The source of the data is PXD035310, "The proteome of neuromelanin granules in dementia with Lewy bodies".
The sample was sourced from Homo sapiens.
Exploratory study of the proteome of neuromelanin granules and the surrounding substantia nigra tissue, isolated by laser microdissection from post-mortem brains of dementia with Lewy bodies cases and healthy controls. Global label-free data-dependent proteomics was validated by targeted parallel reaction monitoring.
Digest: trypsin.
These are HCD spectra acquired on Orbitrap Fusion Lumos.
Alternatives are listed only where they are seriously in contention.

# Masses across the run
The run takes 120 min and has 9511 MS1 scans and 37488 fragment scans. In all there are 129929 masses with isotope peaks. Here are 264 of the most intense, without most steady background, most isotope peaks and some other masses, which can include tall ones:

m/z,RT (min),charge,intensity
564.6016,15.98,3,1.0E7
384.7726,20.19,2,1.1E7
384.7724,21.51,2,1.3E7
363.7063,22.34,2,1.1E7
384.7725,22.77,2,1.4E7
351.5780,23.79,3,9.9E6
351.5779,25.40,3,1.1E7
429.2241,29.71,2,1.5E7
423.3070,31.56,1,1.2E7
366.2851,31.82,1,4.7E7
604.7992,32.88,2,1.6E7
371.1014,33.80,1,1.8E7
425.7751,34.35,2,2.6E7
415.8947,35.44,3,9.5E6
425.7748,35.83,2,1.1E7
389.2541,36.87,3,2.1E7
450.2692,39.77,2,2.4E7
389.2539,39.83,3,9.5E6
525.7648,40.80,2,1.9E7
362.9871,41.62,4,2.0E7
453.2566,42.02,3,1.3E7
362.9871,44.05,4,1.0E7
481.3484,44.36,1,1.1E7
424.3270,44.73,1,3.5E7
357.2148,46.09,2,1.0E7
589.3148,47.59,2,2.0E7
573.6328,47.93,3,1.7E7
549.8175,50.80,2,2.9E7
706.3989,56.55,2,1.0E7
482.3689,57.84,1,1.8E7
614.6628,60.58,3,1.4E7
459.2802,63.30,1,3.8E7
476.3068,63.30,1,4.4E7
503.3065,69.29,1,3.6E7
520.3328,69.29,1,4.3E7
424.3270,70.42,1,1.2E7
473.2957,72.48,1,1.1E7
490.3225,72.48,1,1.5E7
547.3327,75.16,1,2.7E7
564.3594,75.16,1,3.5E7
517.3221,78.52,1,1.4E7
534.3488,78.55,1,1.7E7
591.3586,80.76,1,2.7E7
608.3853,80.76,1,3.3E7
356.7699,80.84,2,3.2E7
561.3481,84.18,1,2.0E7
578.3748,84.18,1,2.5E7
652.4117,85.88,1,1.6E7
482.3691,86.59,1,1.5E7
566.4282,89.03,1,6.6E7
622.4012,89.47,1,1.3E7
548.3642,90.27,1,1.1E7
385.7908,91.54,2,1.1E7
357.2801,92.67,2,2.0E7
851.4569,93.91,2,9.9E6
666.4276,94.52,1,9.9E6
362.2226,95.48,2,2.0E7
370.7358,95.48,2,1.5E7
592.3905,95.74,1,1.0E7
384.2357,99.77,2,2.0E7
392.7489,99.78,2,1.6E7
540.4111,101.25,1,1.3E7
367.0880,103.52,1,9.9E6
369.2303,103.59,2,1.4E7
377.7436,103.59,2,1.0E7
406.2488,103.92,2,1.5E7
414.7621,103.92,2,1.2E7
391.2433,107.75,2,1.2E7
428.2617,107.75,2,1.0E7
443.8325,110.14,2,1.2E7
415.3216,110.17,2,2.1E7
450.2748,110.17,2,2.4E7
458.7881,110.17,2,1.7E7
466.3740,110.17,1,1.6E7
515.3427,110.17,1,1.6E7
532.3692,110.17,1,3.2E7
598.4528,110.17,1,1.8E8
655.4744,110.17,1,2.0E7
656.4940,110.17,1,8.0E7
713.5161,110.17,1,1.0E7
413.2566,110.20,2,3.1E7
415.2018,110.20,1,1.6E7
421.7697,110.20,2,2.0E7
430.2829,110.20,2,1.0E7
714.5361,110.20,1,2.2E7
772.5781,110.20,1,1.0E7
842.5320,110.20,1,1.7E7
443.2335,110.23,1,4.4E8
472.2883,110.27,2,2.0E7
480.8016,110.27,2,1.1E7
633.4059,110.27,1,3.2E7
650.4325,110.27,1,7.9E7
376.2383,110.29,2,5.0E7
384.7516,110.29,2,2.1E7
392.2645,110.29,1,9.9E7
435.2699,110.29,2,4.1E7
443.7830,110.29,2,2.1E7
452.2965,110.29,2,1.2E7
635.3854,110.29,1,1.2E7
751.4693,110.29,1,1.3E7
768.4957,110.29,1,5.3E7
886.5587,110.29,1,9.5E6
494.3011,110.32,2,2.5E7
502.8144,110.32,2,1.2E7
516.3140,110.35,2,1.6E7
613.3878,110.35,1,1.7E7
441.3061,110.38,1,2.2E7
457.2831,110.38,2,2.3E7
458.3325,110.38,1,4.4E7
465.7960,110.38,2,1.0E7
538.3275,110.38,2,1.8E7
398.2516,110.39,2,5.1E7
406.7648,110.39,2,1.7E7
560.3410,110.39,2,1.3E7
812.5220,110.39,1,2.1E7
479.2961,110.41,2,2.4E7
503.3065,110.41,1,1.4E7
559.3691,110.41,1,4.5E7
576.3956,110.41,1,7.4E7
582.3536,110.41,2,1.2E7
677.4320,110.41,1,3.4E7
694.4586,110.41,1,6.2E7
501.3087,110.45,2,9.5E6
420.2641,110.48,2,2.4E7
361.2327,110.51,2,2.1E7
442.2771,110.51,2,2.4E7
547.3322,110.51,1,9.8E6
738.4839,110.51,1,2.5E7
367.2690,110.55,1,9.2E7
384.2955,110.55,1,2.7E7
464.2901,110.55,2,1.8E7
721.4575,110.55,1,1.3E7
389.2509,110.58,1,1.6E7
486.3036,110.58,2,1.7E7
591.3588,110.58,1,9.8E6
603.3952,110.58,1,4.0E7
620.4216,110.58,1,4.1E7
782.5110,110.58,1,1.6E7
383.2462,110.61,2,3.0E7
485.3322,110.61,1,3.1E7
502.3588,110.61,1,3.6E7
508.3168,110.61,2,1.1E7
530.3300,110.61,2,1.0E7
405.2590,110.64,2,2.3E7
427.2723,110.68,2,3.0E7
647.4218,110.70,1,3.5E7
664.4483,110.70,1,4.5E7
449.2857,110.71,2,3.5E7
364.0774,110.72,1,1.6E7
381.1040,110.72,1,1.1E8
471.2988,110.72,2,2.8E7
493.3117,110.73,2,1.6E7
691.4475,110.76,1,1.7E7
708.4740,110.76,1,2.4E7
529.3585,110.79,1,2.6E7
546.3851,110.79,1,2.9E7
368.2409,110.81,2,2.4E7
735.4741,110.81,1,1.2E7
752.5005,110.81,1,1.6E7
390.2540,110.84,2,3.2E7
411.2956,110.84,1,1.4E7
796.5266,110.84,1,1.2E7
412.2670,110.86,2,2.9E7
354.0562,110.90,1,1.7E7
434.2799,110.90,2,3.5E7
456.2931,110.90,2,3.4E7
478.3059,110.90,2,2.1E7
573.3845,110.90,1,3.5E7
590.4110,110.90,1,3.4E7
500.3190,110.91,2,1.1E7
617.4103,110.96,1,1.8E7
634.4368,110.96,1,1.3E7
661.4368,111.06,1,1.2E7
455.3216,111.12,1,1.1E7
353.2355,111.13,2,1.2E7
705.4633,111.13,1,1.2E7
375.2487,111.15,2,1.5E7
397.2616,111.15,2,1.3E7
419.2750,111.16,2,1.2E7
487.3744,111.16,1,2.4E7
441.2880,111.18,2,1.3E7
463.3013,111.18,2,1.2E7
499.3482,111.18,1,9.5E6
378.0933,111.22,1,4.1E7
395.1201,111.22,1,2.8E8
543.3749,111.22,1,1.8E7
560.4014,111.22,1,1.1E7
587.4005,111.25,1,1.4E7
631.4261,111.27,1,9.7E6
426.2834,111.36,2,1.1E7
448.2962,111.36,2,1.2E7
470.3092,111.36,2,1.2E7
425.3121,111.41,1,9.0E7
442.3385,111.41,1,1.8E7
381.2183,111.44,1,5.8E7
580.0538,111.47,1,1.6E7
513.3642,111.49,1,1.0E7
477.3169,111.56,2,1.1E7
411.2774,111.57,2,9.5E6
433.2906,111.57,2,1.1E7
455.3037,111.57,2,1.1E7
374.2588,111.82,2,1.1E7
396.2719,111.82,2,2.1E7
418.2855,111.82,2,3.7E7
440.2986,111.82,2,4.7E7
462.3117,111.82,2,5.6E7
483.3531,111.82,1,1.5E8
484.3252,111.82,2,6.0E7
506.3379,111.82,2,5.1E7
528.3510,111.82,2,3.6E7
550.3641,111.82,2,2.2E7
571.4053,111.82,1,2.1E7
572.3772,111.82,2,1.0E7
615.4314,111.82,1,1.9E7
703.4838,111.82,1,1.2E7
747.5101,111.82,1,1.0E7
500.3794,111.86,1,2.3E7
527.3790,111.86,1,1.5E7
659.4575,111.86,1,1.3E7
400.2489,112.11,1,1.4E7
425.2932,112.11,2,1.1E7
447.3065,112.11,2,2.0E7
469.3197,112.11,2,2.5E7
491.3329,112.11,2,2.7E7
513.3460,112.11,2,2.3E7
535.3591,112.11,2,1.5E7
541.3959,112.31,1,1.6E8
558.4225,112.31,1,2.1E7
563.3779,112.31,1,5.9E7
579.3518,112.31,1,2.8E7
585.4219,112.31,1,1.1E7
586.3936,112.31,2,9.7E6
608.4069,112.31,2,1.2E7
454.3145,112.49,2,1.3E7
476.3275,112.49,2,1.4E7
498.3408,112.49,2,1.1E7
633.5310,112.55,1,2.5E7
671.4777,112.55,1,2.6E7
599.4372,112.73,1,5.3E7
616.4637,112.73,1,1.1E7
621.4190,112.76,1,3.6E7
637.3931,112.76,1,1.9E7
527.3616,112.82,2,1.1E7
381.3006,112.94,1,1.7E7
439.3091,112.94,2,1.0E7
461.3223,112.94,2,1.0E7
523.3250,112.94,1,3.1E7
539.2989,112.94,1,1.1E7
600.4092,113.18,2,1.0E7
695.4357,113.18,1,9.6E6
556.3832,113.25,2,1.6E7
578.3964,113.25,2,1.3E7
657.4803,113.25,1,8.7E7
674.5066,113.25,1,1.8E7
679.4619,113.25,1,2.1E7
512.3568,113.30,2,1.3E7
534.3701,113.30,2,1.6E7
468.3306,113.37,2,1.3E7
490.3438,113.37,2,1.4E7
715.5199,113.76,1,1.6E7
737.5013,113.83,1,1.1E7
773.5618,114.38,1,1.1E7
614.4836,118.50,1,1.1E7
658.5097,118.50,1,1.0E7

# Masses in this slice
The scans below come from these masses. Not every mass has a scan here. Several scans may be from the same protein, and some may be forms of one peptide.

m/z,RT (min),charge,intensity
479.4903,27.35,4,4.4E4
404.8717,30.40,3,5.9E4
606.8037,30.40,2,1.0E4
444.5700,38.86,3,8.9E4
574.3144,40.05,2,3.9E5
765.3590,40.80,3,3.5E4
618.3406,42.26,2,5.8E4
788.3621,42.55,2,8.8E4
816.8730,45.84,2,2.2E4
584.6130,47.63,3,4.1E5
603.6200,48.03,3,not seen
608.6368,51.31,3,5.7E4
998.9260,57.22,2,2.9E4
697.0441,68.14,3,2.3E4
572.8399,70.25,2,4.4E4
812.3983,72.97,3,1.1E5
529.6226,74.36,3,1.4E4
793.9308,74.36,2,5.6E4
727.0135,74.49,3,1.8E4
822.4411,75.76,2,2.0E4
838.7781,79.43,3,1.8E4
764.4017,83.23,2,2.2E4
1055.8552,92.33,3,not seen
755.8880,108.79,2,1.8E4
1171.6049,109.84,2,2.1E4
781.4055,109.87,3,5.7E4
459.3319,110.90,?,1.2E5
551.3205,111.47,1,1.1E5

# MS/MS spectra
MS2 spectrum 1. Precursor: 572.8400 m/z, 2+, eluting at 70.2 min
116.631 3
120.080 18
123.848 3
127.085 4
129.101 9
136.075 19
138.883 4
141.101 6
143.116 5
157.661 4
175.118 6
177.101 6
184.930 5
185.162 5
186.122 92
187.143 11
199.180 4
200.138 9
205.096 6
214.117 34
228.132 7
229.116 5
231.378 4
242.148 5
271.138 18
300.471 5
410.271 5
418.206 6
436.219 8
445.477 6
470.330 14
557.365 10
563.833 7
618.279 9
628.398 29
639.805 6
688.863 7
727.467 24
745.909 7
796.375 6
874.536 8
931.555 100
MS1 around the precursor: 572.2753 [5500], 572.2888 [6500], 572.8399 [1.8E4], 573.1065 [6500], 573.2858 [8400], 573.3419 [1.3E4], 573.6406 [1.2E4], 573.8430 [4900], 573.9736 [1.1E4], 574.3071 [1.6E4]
Match: [+57.0215]-GVGFVASPLLK
Match probability: 65%
Ion assignments: 120.080: imm F, 129.101: y1-H2O, 177.101: internal GF-CO, 186.122: a2, 205.096: internal GF, 214.117: b2, 271.138: b3, 418.206: b4, 470.330: y4, 557.365: y5, 563.833: parent-H2O²⁺, 628.398: y6, 727.467: y7, 874.536: y8, 931.555: y9

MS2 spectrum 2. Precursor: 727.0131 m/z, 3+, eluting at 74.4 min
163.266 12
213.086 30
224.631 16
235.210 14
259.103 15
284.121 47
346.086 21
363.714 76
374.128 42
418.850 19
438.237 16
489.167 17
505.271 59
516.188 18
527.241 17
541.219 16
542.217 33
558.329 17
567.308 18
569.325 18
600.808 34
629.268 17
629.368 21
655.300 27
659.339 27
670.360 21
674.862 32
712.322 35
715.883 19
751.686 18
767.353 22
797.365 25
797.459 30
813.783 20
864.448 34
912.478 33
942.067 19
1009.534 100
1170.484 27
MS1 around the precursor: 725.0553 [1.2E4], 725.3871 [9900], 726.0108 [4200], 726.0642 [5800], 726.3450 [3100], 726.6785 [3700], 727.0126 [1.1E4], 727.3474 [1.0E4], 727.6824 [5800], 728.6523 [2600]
Match: [+57.0215]-NSDPALGLDDDPDAPAAQLAR
Match probability: 75%
Ion assignments: 213.086: internal DP, 259.103: b2, 284.121: internal DPA, 346.086: internal DDD, 363.714: y7²⁺, 374.128: b3, 505.271: y10²⁺, 542.217: b5, 558.329: y5, 567.308: internal PALGLD, 629.368: y6, 655.300: b6, 712.322: b7, 797.459: y8, 912.478: y9, 1009.534: y10, 1170.484: b11

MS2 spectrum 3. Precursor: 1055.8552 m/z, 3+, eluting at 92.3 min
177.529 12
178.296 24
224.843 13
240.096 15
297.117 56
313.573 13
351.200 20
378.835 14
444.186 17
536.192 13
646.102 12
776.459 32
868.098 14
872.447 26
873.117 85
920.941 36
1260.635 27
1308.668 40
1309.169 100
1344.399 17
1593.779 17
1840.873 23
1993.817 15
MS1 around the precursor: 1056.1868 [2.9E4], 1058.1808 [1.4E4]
Match: unidentified

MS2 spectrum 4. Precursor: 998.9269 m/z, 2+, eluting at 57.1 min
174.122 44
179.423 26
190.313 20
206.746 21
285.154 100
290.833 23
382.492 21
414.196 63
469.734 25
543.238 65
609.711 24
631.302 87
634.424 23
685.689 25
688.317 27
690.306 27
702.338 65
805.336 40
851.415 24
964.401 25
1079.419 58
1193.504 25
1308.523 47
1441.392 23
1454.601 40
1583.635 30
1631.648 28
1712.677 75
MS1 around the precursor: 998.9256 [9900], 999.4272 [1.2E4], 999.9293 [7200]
Match: [+57.0215]-VQEEFDIDM[+15.9949]DAPETER
Match probability: 75%
Ion assignments: 285.154: b2, 414.196: b3, 543.238: b4, 631.302: y5, 690.306: b5, 702.338: y6, 805.336: b6, 964.401: y8, 1079.419: y9, 1454.601: y12, 1583.635: y13, 1712.677: y14

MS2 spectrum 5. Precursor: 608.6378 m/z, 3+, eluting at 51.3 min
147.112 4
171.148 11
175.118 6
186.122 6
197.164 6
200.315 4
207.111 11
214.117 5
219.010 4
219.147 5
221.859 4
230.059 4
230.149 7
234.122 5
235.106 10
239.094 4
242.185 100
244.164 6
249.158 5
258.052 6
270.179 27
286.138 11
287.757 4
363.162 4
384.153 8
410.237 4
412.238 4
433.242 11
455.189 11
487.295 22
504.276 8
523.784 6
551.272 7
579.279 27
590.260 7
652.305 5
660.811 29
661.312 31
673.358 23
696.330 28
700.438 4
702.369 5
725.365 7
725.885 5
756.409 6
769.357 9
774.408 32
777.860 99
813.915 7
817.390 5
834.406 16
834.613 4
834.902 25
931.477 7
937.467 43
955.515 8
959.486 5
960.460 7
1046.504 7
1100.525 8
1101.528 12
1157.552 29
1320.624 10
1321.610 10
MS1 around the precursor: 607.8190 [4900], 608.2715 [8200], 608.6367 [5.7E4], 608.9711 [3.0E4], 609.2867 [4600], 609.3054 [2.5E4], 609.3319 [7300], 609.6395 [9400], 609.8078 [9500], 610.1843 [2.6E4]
Match: [+57.0215]-VLYAYGYYTGEPSKR
Match probability: 80%
Ion assignments: 175.118: y1, 207.111: internal YA-CO, 235.106: internal YA, 242.185: a2, 270.179: b2, 384.153: internal YGY, 433.242: b3, 455.189: internal YAYG, 487.295: y4, 504.276: b4, 579.279: y10²⁺, 660.811: y11²⁺, 661.312: y11²⁺+i, 673.358: y6, 696.330: y12²⁺, 774.408: y7, 777.860: y13²⁺, 834.406: y14²⁺, 834.902: y14²⁺+i, 937.467: y8, 1100.525: y9, 1157.552: y10, 1320.624: y11

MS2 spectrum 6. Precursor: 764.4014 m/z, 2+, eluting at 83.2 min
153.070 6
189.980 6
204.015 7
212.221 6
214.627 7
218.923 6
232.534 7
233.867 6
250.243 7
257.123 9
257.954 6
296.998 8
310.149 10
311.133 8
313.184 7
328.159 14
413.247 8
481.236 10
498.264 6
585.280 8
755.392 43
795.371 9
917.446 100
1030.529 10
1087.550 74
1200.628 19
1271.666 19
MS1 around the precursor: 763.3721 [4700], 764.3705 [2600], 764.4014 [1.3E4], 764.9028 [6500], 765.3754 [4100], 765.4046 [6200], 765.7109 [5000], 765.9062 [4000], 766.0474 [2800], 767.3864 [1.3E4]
Match: QGAAIGIPYFTAYR
Match probability: 90%
Ion assignments: 257.123: b3, 310.149: b4-H2O, 311.133: b4-NH3, 313.184: internal GAAI, 328.159: b4, 481.236: b6-NH3, 498.264: b6, 755.392: parent-H2O²⁺, 917.446: y7, 1030.529: y8, 1087.550: y9, 1200.628: y10, 1271.666: y11

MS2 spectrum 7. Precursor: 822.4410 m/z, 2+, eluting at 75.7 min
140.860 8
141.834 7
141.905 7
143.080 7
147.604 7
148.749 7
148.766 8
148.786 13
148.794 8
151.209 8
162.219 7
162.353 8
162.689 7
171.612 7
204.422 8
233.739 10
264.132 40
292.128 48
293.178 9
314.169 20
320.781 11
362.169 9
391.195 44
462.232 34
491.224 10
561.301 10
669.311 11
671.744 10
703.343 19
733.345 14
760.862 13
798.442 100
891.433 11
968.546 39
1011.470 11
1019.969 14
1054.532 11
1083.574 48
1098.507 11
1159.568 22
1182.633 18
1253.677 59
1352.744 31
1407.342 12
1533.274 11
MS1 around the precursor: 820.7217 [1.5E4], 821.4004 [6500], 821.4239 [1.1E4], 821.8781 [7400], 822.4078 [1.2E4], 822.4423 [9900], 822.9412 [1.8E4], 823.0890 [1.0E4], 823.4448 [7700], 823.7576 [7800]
Match: [+57.0215]-AYVAVDGIPQGVLER
Match probability: 70%
Ion assignments: 264.132: a2, 292.128: b2, 391.195: b3, 462.232: b4, 561.301: b5, 733.345: b7, 798.442: y7, 968.546: y9, 1083.574: y10, 1182.633: y11, 1253.677: y12, 1352.744: y13

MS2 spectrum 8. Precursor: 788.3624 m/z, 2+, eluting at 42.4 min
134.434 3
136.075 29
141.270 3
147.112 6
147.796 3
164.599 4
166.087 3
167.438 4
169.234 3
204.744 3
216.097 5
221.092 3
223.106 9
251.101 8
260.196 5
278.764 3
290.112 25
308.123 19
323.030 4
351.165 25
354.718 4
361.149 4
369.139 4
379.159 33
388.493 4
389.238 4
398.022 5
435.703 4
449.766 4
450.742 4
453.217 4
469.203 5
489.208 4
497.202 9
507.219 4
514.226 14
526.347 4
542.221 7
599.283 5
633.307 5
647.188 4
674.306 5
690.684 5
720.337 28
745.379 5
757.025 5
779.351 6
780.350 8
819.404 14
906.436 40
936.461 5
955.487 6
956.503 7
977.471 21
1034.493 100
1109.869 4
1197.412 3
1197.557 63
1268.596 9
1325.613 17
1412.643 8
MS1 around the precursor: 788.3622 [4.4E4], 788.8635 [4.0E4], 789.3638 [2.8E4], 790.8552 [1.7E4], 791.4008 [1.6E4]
Match: YSGAYGASVSDEELK
Match probability: 99%
Ion assignments: 136.075: imm Y, 147.112: y1, 216.097: internal SGA, 221.092: internal YG, 223.106: a2, 251.101: b2, 260.196: y2, 290.112: b3-H2O, 308.123: b3, 351.165: a4, 361.149: b4-H2O, 379.159: b4, 389.238: y3, 514.226: a5, 542.221: b5, 599.283: y11²⁺, 633.307: y5, 720.337: y6, 779.351: parent-H2O²⁺, 819.404: y7, 906.436: y8, 977.471: y9, 1034.493: y10, 1197.557: y11, 1268.596: y12, 1325.613: y13, 1412.643: y14

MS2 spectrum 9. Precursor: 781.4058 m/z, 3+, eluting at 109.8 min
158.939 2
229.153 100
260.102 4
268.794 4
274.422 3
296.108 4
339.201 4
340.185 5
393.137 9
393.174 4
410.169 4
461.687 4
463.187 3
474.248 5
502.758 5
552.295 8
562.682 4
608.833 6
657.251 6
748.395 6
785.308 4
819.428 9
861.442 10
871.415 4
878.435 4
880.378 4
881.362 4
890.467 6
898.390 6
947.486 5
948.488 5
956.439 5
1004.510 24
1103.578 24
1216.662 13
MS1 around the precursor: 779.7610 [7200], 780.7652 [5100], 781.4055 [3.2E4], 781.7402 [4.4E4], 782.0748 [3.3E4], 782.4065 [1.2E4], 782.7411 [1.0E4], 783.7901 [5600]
Match: TPHLDALAAGGVLLDNYYTQPL
Match probability: 90%
Ion assignments: 229.153: y2, 339.201: y3-H2O, 340.185: y3-NH3, 393.137: internal DNY, 393.174: internal YTQ, 474.248: b10²⁺, 502.758: b11²⁺, 552.295: b12²⁺, 608.833: b13²⁺, 748.395: b7, 819.428: b8, 861.442: b17²⁺, 890.467: b9, 947.486: b10, 948.488: b10+i, 1004.510: b11, 1103.578: b12, 1216.662: b13

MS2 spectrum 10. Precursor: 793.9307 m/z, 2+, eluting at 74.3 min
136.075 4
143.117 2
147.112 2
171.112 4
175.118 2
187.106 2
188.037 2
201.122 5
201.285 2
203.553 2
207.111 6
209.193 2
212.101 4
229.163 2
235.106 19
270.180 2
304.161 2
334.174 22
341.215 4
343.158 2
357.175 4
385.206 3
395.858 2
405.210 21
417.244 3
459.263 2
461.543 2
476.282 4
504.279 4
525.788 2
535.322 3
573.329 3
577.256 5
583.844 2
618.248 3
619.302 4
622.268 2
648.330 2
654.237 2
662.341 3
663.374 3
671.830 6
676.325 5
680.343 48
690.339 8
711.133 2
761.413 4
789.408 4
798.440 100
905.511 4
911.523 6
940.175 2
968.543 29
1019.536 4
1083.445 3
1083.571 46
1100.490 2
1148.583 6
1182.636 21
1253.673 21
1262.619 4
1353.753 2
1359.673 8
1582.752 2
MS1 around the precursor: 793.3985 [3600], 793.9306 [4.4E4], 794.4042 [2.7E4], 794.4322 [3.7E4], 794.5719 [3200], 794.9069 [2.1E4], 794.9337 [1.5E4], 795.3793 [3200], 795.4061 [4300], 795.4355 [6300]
Match: AYVAVDGIPQGVLER
Match probability: 99%
Ion assignments: 136.075: imm Y, 143.117: internal VA-CO, 171.112: internal VA, 175.118: y1, 207.111: a2, 235.106: b2, 270.180: internal VAV, 304.161: y2, 334.174: b3, 343.158: internal AVDG, 385.206: internal VAVD, 405.210: b4, 417.244: y3, 476.282: a5, 504.279: b5, 573.329: y5, 619.302: b6, 648.330: a7, 676.325: b7, 761.413: a8, 789.408: b8, 798.440: y7, 911.523: y8, 968.543: y9, 1083.571: y10, 1182.636: y11, 1253.673: y12
Probable co-eluting peptide: DIPNENELQFQIK, charge 2, m/z 794.40; its peaks: 147.112: y1, 535.322: y4, 663.374: y5, 1148.583: y9, 1262.619: y10, 1359.673: y11

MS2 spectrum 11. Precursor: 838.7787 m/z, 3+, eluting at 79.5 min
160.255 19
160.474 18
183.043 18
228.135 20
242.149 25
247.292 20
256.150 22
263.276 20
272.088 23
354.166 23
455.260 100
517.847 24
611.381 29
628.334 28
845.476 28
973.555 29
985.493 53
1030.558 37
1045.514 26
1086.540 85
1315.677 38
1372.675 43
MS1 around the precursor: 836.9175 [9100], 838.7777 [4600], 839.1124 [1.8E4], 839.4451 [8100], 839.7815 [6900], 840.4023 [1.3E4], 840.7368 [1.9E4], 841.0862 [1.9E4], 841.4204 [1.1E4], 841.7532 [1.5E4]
Match: LRDLLYAQGLGDITDTNTVPGGPK
Match probability: 90%
Ion assignments: 228.135: y5²⁺, 455.260: y5, 611.381: b5, 845.476: b7, 973.555: b8, 985.493: y10, 1030.558: b9, 1086.540: y11, 1315.677: b12

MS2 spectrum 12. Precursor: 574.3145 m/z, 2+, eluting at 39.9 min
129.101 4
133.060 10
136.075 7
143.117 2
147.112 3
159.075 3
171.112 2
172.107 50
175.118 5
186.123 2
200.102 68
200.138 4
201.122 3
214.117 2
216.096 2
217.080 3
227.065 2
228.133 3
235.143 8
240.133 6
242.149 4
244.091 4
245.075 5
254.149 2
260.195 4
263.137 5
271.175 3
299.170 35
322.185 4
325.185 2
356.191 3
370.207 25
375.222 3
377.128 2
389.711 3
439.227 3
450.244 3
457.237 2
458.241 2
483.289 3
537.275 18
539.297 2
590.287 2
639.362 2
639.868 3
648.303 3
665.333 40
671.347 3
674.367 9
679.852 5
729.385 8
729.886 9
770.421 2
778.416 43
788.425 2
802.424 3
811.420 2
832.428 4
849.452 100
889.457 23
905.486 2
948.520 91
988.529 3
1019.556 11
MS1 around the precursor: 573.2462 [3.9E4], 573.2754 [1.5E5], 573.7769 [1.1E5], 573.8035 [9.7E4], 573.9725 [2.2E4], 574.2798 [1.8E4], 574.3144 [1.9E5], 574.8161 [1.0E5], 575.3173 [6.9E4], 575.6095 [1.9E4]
Match: [+57.0215]-AAVAIQSQFR
Match probability: 85%
Ion assignments: 143.117: internal AV-CO, 171.112: internal AV, 172.107: a2, 175.118: y1, 200.102: b2, 216.096: internal QS, 242.149: internal IQ, 271.175: a3, 299.170: b3, 322.185: y2, 370.207: b4, 389.711: y6²⁺, 450.244: y3, 457.237: internal IQSQ, 483.289: b5, 537.275: y4, 648.303: y5-NH3, 665.333: y5, 778.416: y6, 832.428: y7-NH3, 849.452: y7, 948.520: y8, 1019.556: y9

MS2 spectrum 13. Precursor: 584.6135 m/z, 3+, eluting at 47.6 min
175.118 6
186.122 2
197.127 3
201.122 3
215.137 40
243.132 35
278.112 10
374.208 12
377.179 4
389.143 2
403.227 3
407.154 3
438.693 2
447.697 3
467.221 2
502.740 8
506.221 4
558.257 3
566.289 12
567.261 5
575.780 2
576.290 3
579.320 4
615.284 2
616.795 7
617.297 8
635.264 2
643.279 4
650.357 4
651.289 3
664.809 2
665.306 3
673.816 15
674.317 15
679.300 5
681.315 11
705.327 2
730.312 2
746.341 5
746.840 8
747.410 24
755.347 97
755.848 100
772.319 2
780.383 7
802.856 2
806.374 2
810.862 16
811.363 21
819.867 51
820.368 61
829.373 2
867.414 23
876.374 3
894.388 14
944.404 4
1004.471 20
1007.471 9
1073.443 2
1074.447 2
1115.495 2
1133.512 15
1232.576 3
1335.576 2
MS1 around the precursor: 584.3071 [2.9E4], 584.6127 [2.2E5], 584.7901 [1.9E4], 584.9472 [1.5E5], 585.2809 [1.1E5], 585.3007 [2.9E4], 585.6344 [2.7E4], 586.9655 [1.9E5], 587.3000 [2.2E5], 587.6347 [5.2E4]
Match: IEYNVEHSVDYVER
Match probability: 99%
Ion assignments: 175.118: y1, 215.137: a2, 243.132: b2, 278.112: internal YN, 377.179: internal YNV, 389.143: internal EYN-H2O, 403.227: y3, 407.154: internal EYN, 502.740: y8²⁺, 506.221: internal EYNV, 558.257: y9-H2O²⁺, 566.289: y4, 567.261: y9²⁺, 616.795: y10²⁺, 617.297: y10²⁺+i, 664.809: y11-H2O²⁺, 665.306: y11-NH3²⁺, 673.816: y11²⁺, 674.317: y11²⁺+i, 681.315: y5, 746.341: y12-H2O²⁺, 746.840: y12-NH3²⁺, 755.347: y12²⁺, 755.848: y12²⁺+i, 780.383: y6, 810.862: y13-H2O²⁺, 811.363: y13-H2O²⁺+i, 819.867: y13²⁺, 820.368: y13²⁺+i, 867.414: y7, 1004.471: y8, 1115.495: y9-H2O, 1133.512: y9, 1232.576: y10

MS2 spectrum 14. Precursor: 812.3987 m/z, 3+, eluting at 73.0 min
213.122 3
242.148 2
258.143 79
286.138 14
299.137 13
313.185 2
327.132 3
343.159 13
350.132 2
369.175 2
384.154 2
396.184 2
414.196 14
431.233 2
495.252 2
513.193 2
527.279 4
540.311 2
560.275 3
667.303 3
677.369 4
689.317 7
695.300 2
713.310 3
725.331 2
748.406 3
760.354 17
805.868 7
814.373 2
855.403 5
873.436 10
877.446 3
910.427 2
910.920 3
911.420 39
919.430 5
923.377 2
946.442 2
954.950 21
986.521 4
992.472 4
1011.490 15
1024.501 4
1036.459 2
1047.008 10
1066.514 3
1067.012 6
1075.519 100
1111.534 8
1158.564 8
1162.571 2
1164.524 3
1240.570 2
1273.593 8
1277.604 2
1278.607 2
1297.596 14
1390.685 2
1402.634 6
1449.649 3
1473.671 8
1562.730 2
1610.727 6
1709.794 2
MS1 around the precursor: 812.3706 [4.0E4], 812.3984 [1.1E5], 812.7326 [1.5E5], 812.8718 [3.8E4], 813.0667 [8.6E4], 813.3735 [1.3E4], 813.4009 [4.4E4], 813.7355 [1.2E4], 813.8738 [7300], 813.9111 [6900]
Match: GEVGAPGSKGEAGPTGPMGAMGPLGPR
Match probability: 60%
Ion assignments: 258.143: a3, 286.138: b3, 343.159: b4, 396.184: b5-H2O, 414.196: b5, 1011.490: y22²⁺, 1047.008: y23²⁺, 1066.514: y11-NH3, 1067.012: y24-NH3²⁺, 1075.519: y24²⁺, 1277.604: b15-H2O, 1278.607: b15-H2O+i

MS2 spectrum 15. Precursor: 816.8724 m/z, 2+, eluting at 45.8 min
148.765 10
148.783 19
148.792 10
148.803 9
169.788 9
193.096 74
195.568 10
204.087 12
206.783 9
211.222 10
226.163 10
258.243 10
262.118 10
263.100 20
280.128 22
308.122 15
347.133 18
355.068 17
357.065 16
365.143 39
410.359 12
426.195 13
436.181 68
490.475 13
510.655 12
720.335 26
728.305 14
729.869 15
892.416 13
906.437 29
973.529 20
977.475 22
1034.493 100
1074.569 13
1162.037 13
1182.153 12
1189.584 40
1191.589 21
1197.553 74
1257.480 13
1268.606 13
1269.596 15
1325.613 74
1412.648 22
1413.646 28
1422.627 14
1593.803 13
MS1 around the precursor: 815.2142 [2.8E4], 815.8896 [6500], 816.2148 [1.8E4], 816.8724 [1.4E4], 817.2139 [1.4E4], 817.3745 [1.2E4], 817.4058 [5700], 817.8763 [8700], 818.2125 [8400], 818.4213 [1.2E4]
Compared with scan 8, the neutral mass is about 57.02 Da heavier. Shared peaks include that scan's y6, y8, y9, y10, y11, y12, y13 and y14. Shifted by that mass: scan 8's b2 to 308.122, b3 to 365.143, b4 to 436.181.
Match: [+57.0215]-YSGAYGASVSDEELK
Match probability: 85%
Ion assignments: 193.096: a1, 280.128: a2, 308.122: b2, 347.133: b3-H2O, 365.143: b3, 436.181: b4, 720.335: y6, 906.437: y8, 977.475: y9, 1034.493: y10, 1197.553: y11, 1268.606: y12, 1325.613: y13, 1412.648: y14, 1413.646: y14+i

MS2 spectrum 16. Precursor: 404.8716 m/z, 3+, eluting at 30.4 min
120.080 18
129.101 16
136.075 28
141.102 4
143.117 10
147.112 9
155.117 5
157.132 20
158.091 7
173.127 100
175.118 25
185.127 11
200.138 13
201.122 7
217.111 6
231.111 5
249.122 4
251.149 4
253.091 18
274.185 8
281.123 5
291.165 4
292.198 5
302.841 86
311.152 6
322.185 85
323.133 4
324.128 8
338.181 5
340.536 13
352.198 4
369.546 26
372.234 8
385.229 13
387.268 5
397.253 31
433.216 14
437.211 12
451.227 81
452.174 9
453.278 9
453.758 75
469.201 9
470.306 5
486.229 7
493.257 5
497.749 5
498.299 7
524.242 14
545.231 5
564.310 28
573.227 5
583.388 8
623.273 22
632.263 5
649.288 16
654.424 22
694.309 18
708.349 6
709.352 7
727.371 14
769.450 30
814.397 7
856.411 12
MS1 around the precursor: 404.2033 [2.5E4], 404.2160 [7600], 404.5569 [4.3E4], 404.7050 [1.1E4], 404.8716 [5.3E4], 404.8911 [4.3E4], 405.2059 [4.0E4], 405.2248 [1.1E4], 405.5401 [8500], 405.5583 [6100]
Match: NNKEYLEFR
Match probability: 99%
Ion assignments: 120.080: imm F, 136.075: imm Y, 158.091: y1-NH3, 175.118: y1, 217.111: y3-H2O²⁺, 322.185: y2, 433.216: y3-H2O, 451.227: y3, 469.201: b4-NH3, 486.229: b4, 564.310: y4, 632.263: b5-NH3, 649.288: b5, 727.371: y5, 856.411: y6

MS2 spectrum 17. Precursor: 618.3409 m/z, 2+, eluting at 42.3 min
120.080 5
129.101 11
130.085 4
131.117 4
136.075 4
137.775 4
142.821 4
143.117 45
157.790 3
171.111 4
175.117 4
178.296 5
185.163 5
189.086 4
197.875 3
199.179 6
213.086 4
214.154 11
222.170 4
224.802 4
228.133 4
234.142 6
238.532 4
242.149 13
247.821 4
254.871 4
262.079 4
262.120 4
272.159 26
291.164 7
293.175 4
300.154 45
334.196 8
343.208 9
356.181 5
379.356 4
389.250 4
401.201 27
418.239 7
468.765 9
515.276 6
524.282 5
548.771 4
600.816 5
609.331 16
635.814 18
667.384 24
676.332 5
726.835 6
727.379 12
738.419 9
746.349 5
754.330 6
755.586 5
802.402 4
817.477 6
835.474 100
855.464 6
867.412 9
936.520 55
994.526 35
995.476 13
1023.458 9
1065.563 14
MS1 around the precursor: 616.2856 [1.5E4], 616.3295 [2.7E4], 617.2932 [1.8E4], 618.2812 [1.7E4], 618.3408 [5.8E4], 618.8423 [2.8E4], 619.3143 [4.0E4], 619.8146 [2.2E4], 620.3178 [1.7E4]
Match: [+57.0215]-LETPAPQVPAR
Match probability: 70%
Ion assignments: 143.117: a1, 171.111: b1, 175.117: y1, 228.133: internal QV, 272.159: a2, 300.154: b2, 334.196: y6²⁺, 343.208: y3, 401.201: b3, 418.239: y8²⁺, 468.765: y9²⁺, 524.282: y10-H2O²⁺, 609.331: parent-H2O²⁺, 667.384: y6, 738.419: y7, 835.474: y8, 936.520: y9, 1065.563: y10

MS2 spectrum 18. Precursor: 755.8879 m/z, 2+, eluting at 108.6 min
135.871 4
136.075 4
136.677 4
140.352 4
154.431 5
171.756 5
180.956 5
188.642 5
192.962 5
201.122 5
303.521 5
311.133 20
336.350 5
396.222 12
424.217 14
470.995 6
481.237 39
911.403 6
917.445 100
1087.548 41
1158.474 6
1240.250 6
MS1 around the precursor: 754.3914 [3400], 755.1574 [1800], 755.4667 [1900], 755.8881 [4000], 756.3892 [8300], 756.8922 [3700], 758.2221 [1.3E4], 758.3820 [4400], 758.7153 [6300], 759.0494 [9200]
Relative to scan 6, the neutral mass is about 17.03 Da lighter. The peaks in common include scan 6's y7 and y9. Shifted by that mass: scan 6's b4 to 311.133, b6 to 481.237.
Match: [-17.0265]-QGAAIGIPYFTAYR
Match probability: 90%
Ion assignments: 136.075: imm Y, 311.133: b4, 396.222: a5, 424.217: b5, 481.237: b6, 917.445: y7, 1087.548: y9

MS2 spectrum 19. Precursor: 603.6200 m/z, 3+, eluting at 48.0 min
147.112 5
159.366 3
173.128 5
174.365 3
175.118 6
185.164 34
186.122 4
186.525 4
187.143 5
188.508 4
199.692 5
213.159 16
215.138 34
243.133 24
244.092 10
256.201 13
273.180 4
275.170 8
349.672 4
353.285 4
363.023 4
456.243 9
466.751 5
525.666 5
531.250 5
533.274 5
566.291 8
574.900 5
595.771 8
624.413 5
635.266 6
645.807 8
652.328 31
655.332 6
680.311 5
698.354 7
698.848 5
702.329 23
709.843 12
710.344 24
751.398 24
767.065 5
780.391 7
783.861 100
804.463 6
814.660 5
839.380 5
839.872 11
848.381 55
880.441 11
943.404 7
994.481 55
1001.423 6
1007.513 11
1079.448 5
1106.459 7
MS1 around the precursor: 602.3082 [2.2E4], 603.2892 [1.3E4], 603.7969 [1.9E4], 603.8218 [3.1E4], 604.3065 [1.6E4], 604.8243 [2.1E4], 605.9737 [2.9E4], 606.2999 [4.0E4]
Against scan 13, the neutral mass is about 57.02 Da heavier. The peaks in common include scan 13's b2, y1, y4 and y6. Shifted by that mass, divided by the ion's charge: that scan's y8²⁺ to 531.250, y9²⁺ to 595.771, y11²⁺ to 702.329, y12²⁺ to 783.861, y13²⁺ to 848.381.
Match: IEYNVEH[+57.0215]SVDYVER
Match probability: 70%
Ion assignments: 175.118: y1, 215.138: a2, 243.133: b2, 531.250: y8²⁺, 566.291: y4, 595.771: y9²⁺, 702.329: y11²⁺, 780.391: y6, 783.861: y12²⁺, 839.380: y13-H2O²⁺, 839.872: y13-NH3²⁺, 848.381: y13²⁺

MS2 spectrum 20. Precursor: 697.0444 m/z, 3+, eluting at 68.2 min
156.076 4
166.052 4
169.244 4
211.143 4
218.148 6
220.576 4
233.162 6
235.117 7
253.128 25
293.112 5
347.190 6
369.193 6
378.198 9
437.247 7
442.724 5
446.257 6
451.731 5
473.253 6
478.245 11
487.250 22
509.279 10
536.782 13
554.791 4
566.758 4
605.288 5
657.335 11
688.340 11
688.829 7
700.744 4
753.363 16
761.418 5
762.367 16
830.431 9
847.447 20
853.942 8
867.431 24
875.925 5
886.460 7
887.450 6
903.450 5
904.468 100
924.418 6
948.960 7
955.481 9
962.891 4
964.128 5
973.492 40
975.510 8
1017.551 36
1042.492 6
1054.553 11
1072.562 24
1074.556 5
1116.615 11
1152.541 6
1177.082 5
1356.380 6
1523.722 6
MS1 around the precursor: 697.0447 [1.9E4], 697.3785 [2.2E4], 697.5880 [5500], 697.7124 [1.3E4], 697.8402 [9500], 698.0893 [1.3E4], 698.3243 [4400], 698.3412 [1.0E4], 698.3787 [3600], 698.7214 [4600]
Match: ELKESAPFAVIGSNTVVEAK
Match probability: 90%
Ion assignments: 218.148: y2, 347.190: y3, 369.193: b7-H2O²⁺, 378.198: b7²⁺, 442.724: b8-H2O²⁺, 446.257: y4, 451.731: b8²⁺, 478.245: b9-H2O²⁺, 487.250: b9²⁺, 509.279: y10²⁺, 536.782: b10²⁺, 847.447: y8, 886.460: y9-H2O, 904.468: y9, 955.481: b9-H2O, 973.492: b9, 1017.551: y10, 1054.553: b10-H2O, 1072.562: b10, 1116.615: y11

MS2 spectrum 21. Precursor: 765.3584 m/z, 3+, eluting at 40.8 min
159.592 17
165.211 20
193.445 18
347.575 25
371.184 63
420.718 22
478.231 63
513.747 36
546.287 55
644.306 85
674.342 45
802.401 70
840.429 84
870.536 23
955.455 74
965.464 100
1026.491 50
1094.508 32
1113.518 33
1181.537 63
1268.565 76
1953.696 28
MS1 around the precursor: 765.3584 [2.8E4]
Match: [+57.0215]-RQTSGGPVDASSEYQQELER
Match probability: 65%
Ion assignments: 371.184: b7²⁺, 420.718: b8²⁺, 478.231: b9²⁺, 513.747: b10²⁺, 546.287: y4, 644.306: b6, 674.342: y5, 802.401: y6, 840.429: b8, 955.455: b9, 965.464: y7, 1026.491: b10, 1094.508: y8, 1113.518: b11, 1181.537: y9, 1268.565: y10

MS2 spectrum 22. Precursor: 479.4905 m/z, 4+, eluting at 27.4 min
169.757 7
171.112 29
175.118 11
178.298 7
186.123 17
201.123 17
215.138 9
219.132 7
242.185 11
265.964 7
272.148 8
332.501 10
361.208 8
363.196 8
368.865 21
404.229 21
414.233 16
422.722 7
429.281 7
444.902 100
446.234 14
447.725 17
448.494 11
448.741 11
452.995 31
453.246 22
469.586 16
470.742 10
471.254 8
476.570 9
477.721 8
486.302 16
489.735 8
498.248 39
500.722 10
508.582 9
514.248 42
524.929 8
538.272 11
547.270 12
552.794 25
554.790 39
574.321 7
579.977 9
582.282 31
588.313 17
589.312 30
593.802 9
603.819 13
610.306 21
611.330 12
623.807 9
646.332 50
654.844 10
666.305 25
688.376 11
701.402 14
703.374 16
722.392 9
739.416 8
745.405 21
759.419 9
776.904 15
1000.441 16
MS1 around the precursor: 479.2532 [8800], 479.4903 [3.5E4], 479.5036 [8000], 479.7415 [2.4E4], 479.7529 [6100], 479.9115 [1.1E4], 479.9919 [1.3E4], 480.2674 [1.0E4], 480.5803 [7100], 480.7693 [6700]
Match: AVGDKLPEC[+57.0215]EAVC[+57.0215]GK[+57.0215]PK
Match probability: 45%
Not ruled out: AVGDKLPE[+57.0215]C[+57.0215]EAVC[+57.0215]GKPK, 10%; AVGDKLPEC[+57.0215]EAVC[+57.0215]GKPK[+57.0215], 10%; AVGDKLPEC[+57.0215]E[+57.0215]AVC[+57.0215]GKPK, 10%
The fragments leave the site open.
Ion assignments, assuming the first: 171.112: b2, 414.233: internal GDKL, 429.281: y3, 453.246: b5-H2O, 471.254: b5, 486.302: y4, 524.929: y13³⁺, 582.282: y15³⁺, 646.332: y5, 666.305: y11²⁺, 745.405: y6

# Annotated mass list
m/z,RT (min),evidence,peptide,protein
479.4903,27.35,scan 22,AVGDKLPEC[+57.0215]EAVC[+57.0215]GK[+57.0215]PK (only a guess),"HP (or a close relative), if the peptide is right"
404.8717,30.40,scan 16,NNKEYLEFR,NIPSNAP1
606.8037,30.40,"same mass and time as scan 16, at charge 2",NNKEYLEFR,NIPSNAP1
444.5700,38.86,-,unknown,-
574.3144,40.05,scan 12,[+57.0215]-AAVAIQSQFR,PCP4
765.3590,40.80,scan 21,[+57.0215]-RQTSGGPVDASSEYQQELER (uncertain),"ATP5PF, if the peptide is right"
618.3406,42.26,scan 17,[+57.0215]-LETPAPQVPAR (uncertain),"PCSK1N, if the peptide is right"
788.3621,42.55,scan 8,YSGAYGASVSDEELK,CHCHD3
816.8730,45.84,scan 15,[+57.0215]-YSGAYGASVSDEELK,CHCHD3
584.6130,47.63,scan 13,IEYNVEHSVDYVER,STX1B
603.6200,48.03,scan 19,IEYNVEH[+57.0215]SVDYVER (uncertain),"STX1B, if the peptide is right"
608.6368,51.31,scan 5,[+57.0215]-VLYAYGYYTGEPSKR (uncertain),"MGST3, if the peptide is right"
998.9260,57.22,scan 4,[+57.0215]-VQEEFDIDM[+15.9949]DAPETER (uncertain),"PCP4, if the peptide is right"
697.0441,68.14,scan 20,ELKESAPFAVIGSNTVVEAK,SEPTIN5
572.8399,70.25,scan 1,[+57.0215]-GVGFVASPLLK (uncertain),"ARSB, if the peptide is right"
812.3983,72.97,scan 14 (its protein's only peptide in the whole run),GEVGAPGSKGEAGPTGPMGAMGPLGPR (uncertain),"COL5A2, if the peptide is right (rests on one peptide)"
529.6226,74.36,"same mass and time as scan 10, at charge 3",AYVAVDGIPQGVLER,GLB1
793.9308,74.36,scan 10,AYVAVDGIPQGVLER,GLB1
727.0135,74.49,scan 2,[+57.0215]-NSDPALGLDDDPDAPAAQLAR (uncertain),"PCSK1N, if the peptide is right"
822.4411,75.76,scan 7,[+57.0215]-AYVAVDGIPQGVLER (uncertain),"GLB1, if the peptide is right"
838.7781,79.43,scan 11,LRDLLYAQGLGDITDTNTVPGGPK,a variant or close relative of KIF1A
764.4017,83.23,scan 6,QGAAIGIPYFTAYR,CRYZ
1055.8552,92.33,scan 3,unknown,-
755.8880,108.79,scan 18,[-17.0265]-QGAAIGIPYFTAYR,CRYZ
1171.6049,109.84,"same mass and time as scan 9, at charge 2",TPHLDALAAGGVLLDNYYTQPL,ARSB
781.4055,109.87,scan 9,TPHLDALAAGGVLLDNYYTQPL,ARSB
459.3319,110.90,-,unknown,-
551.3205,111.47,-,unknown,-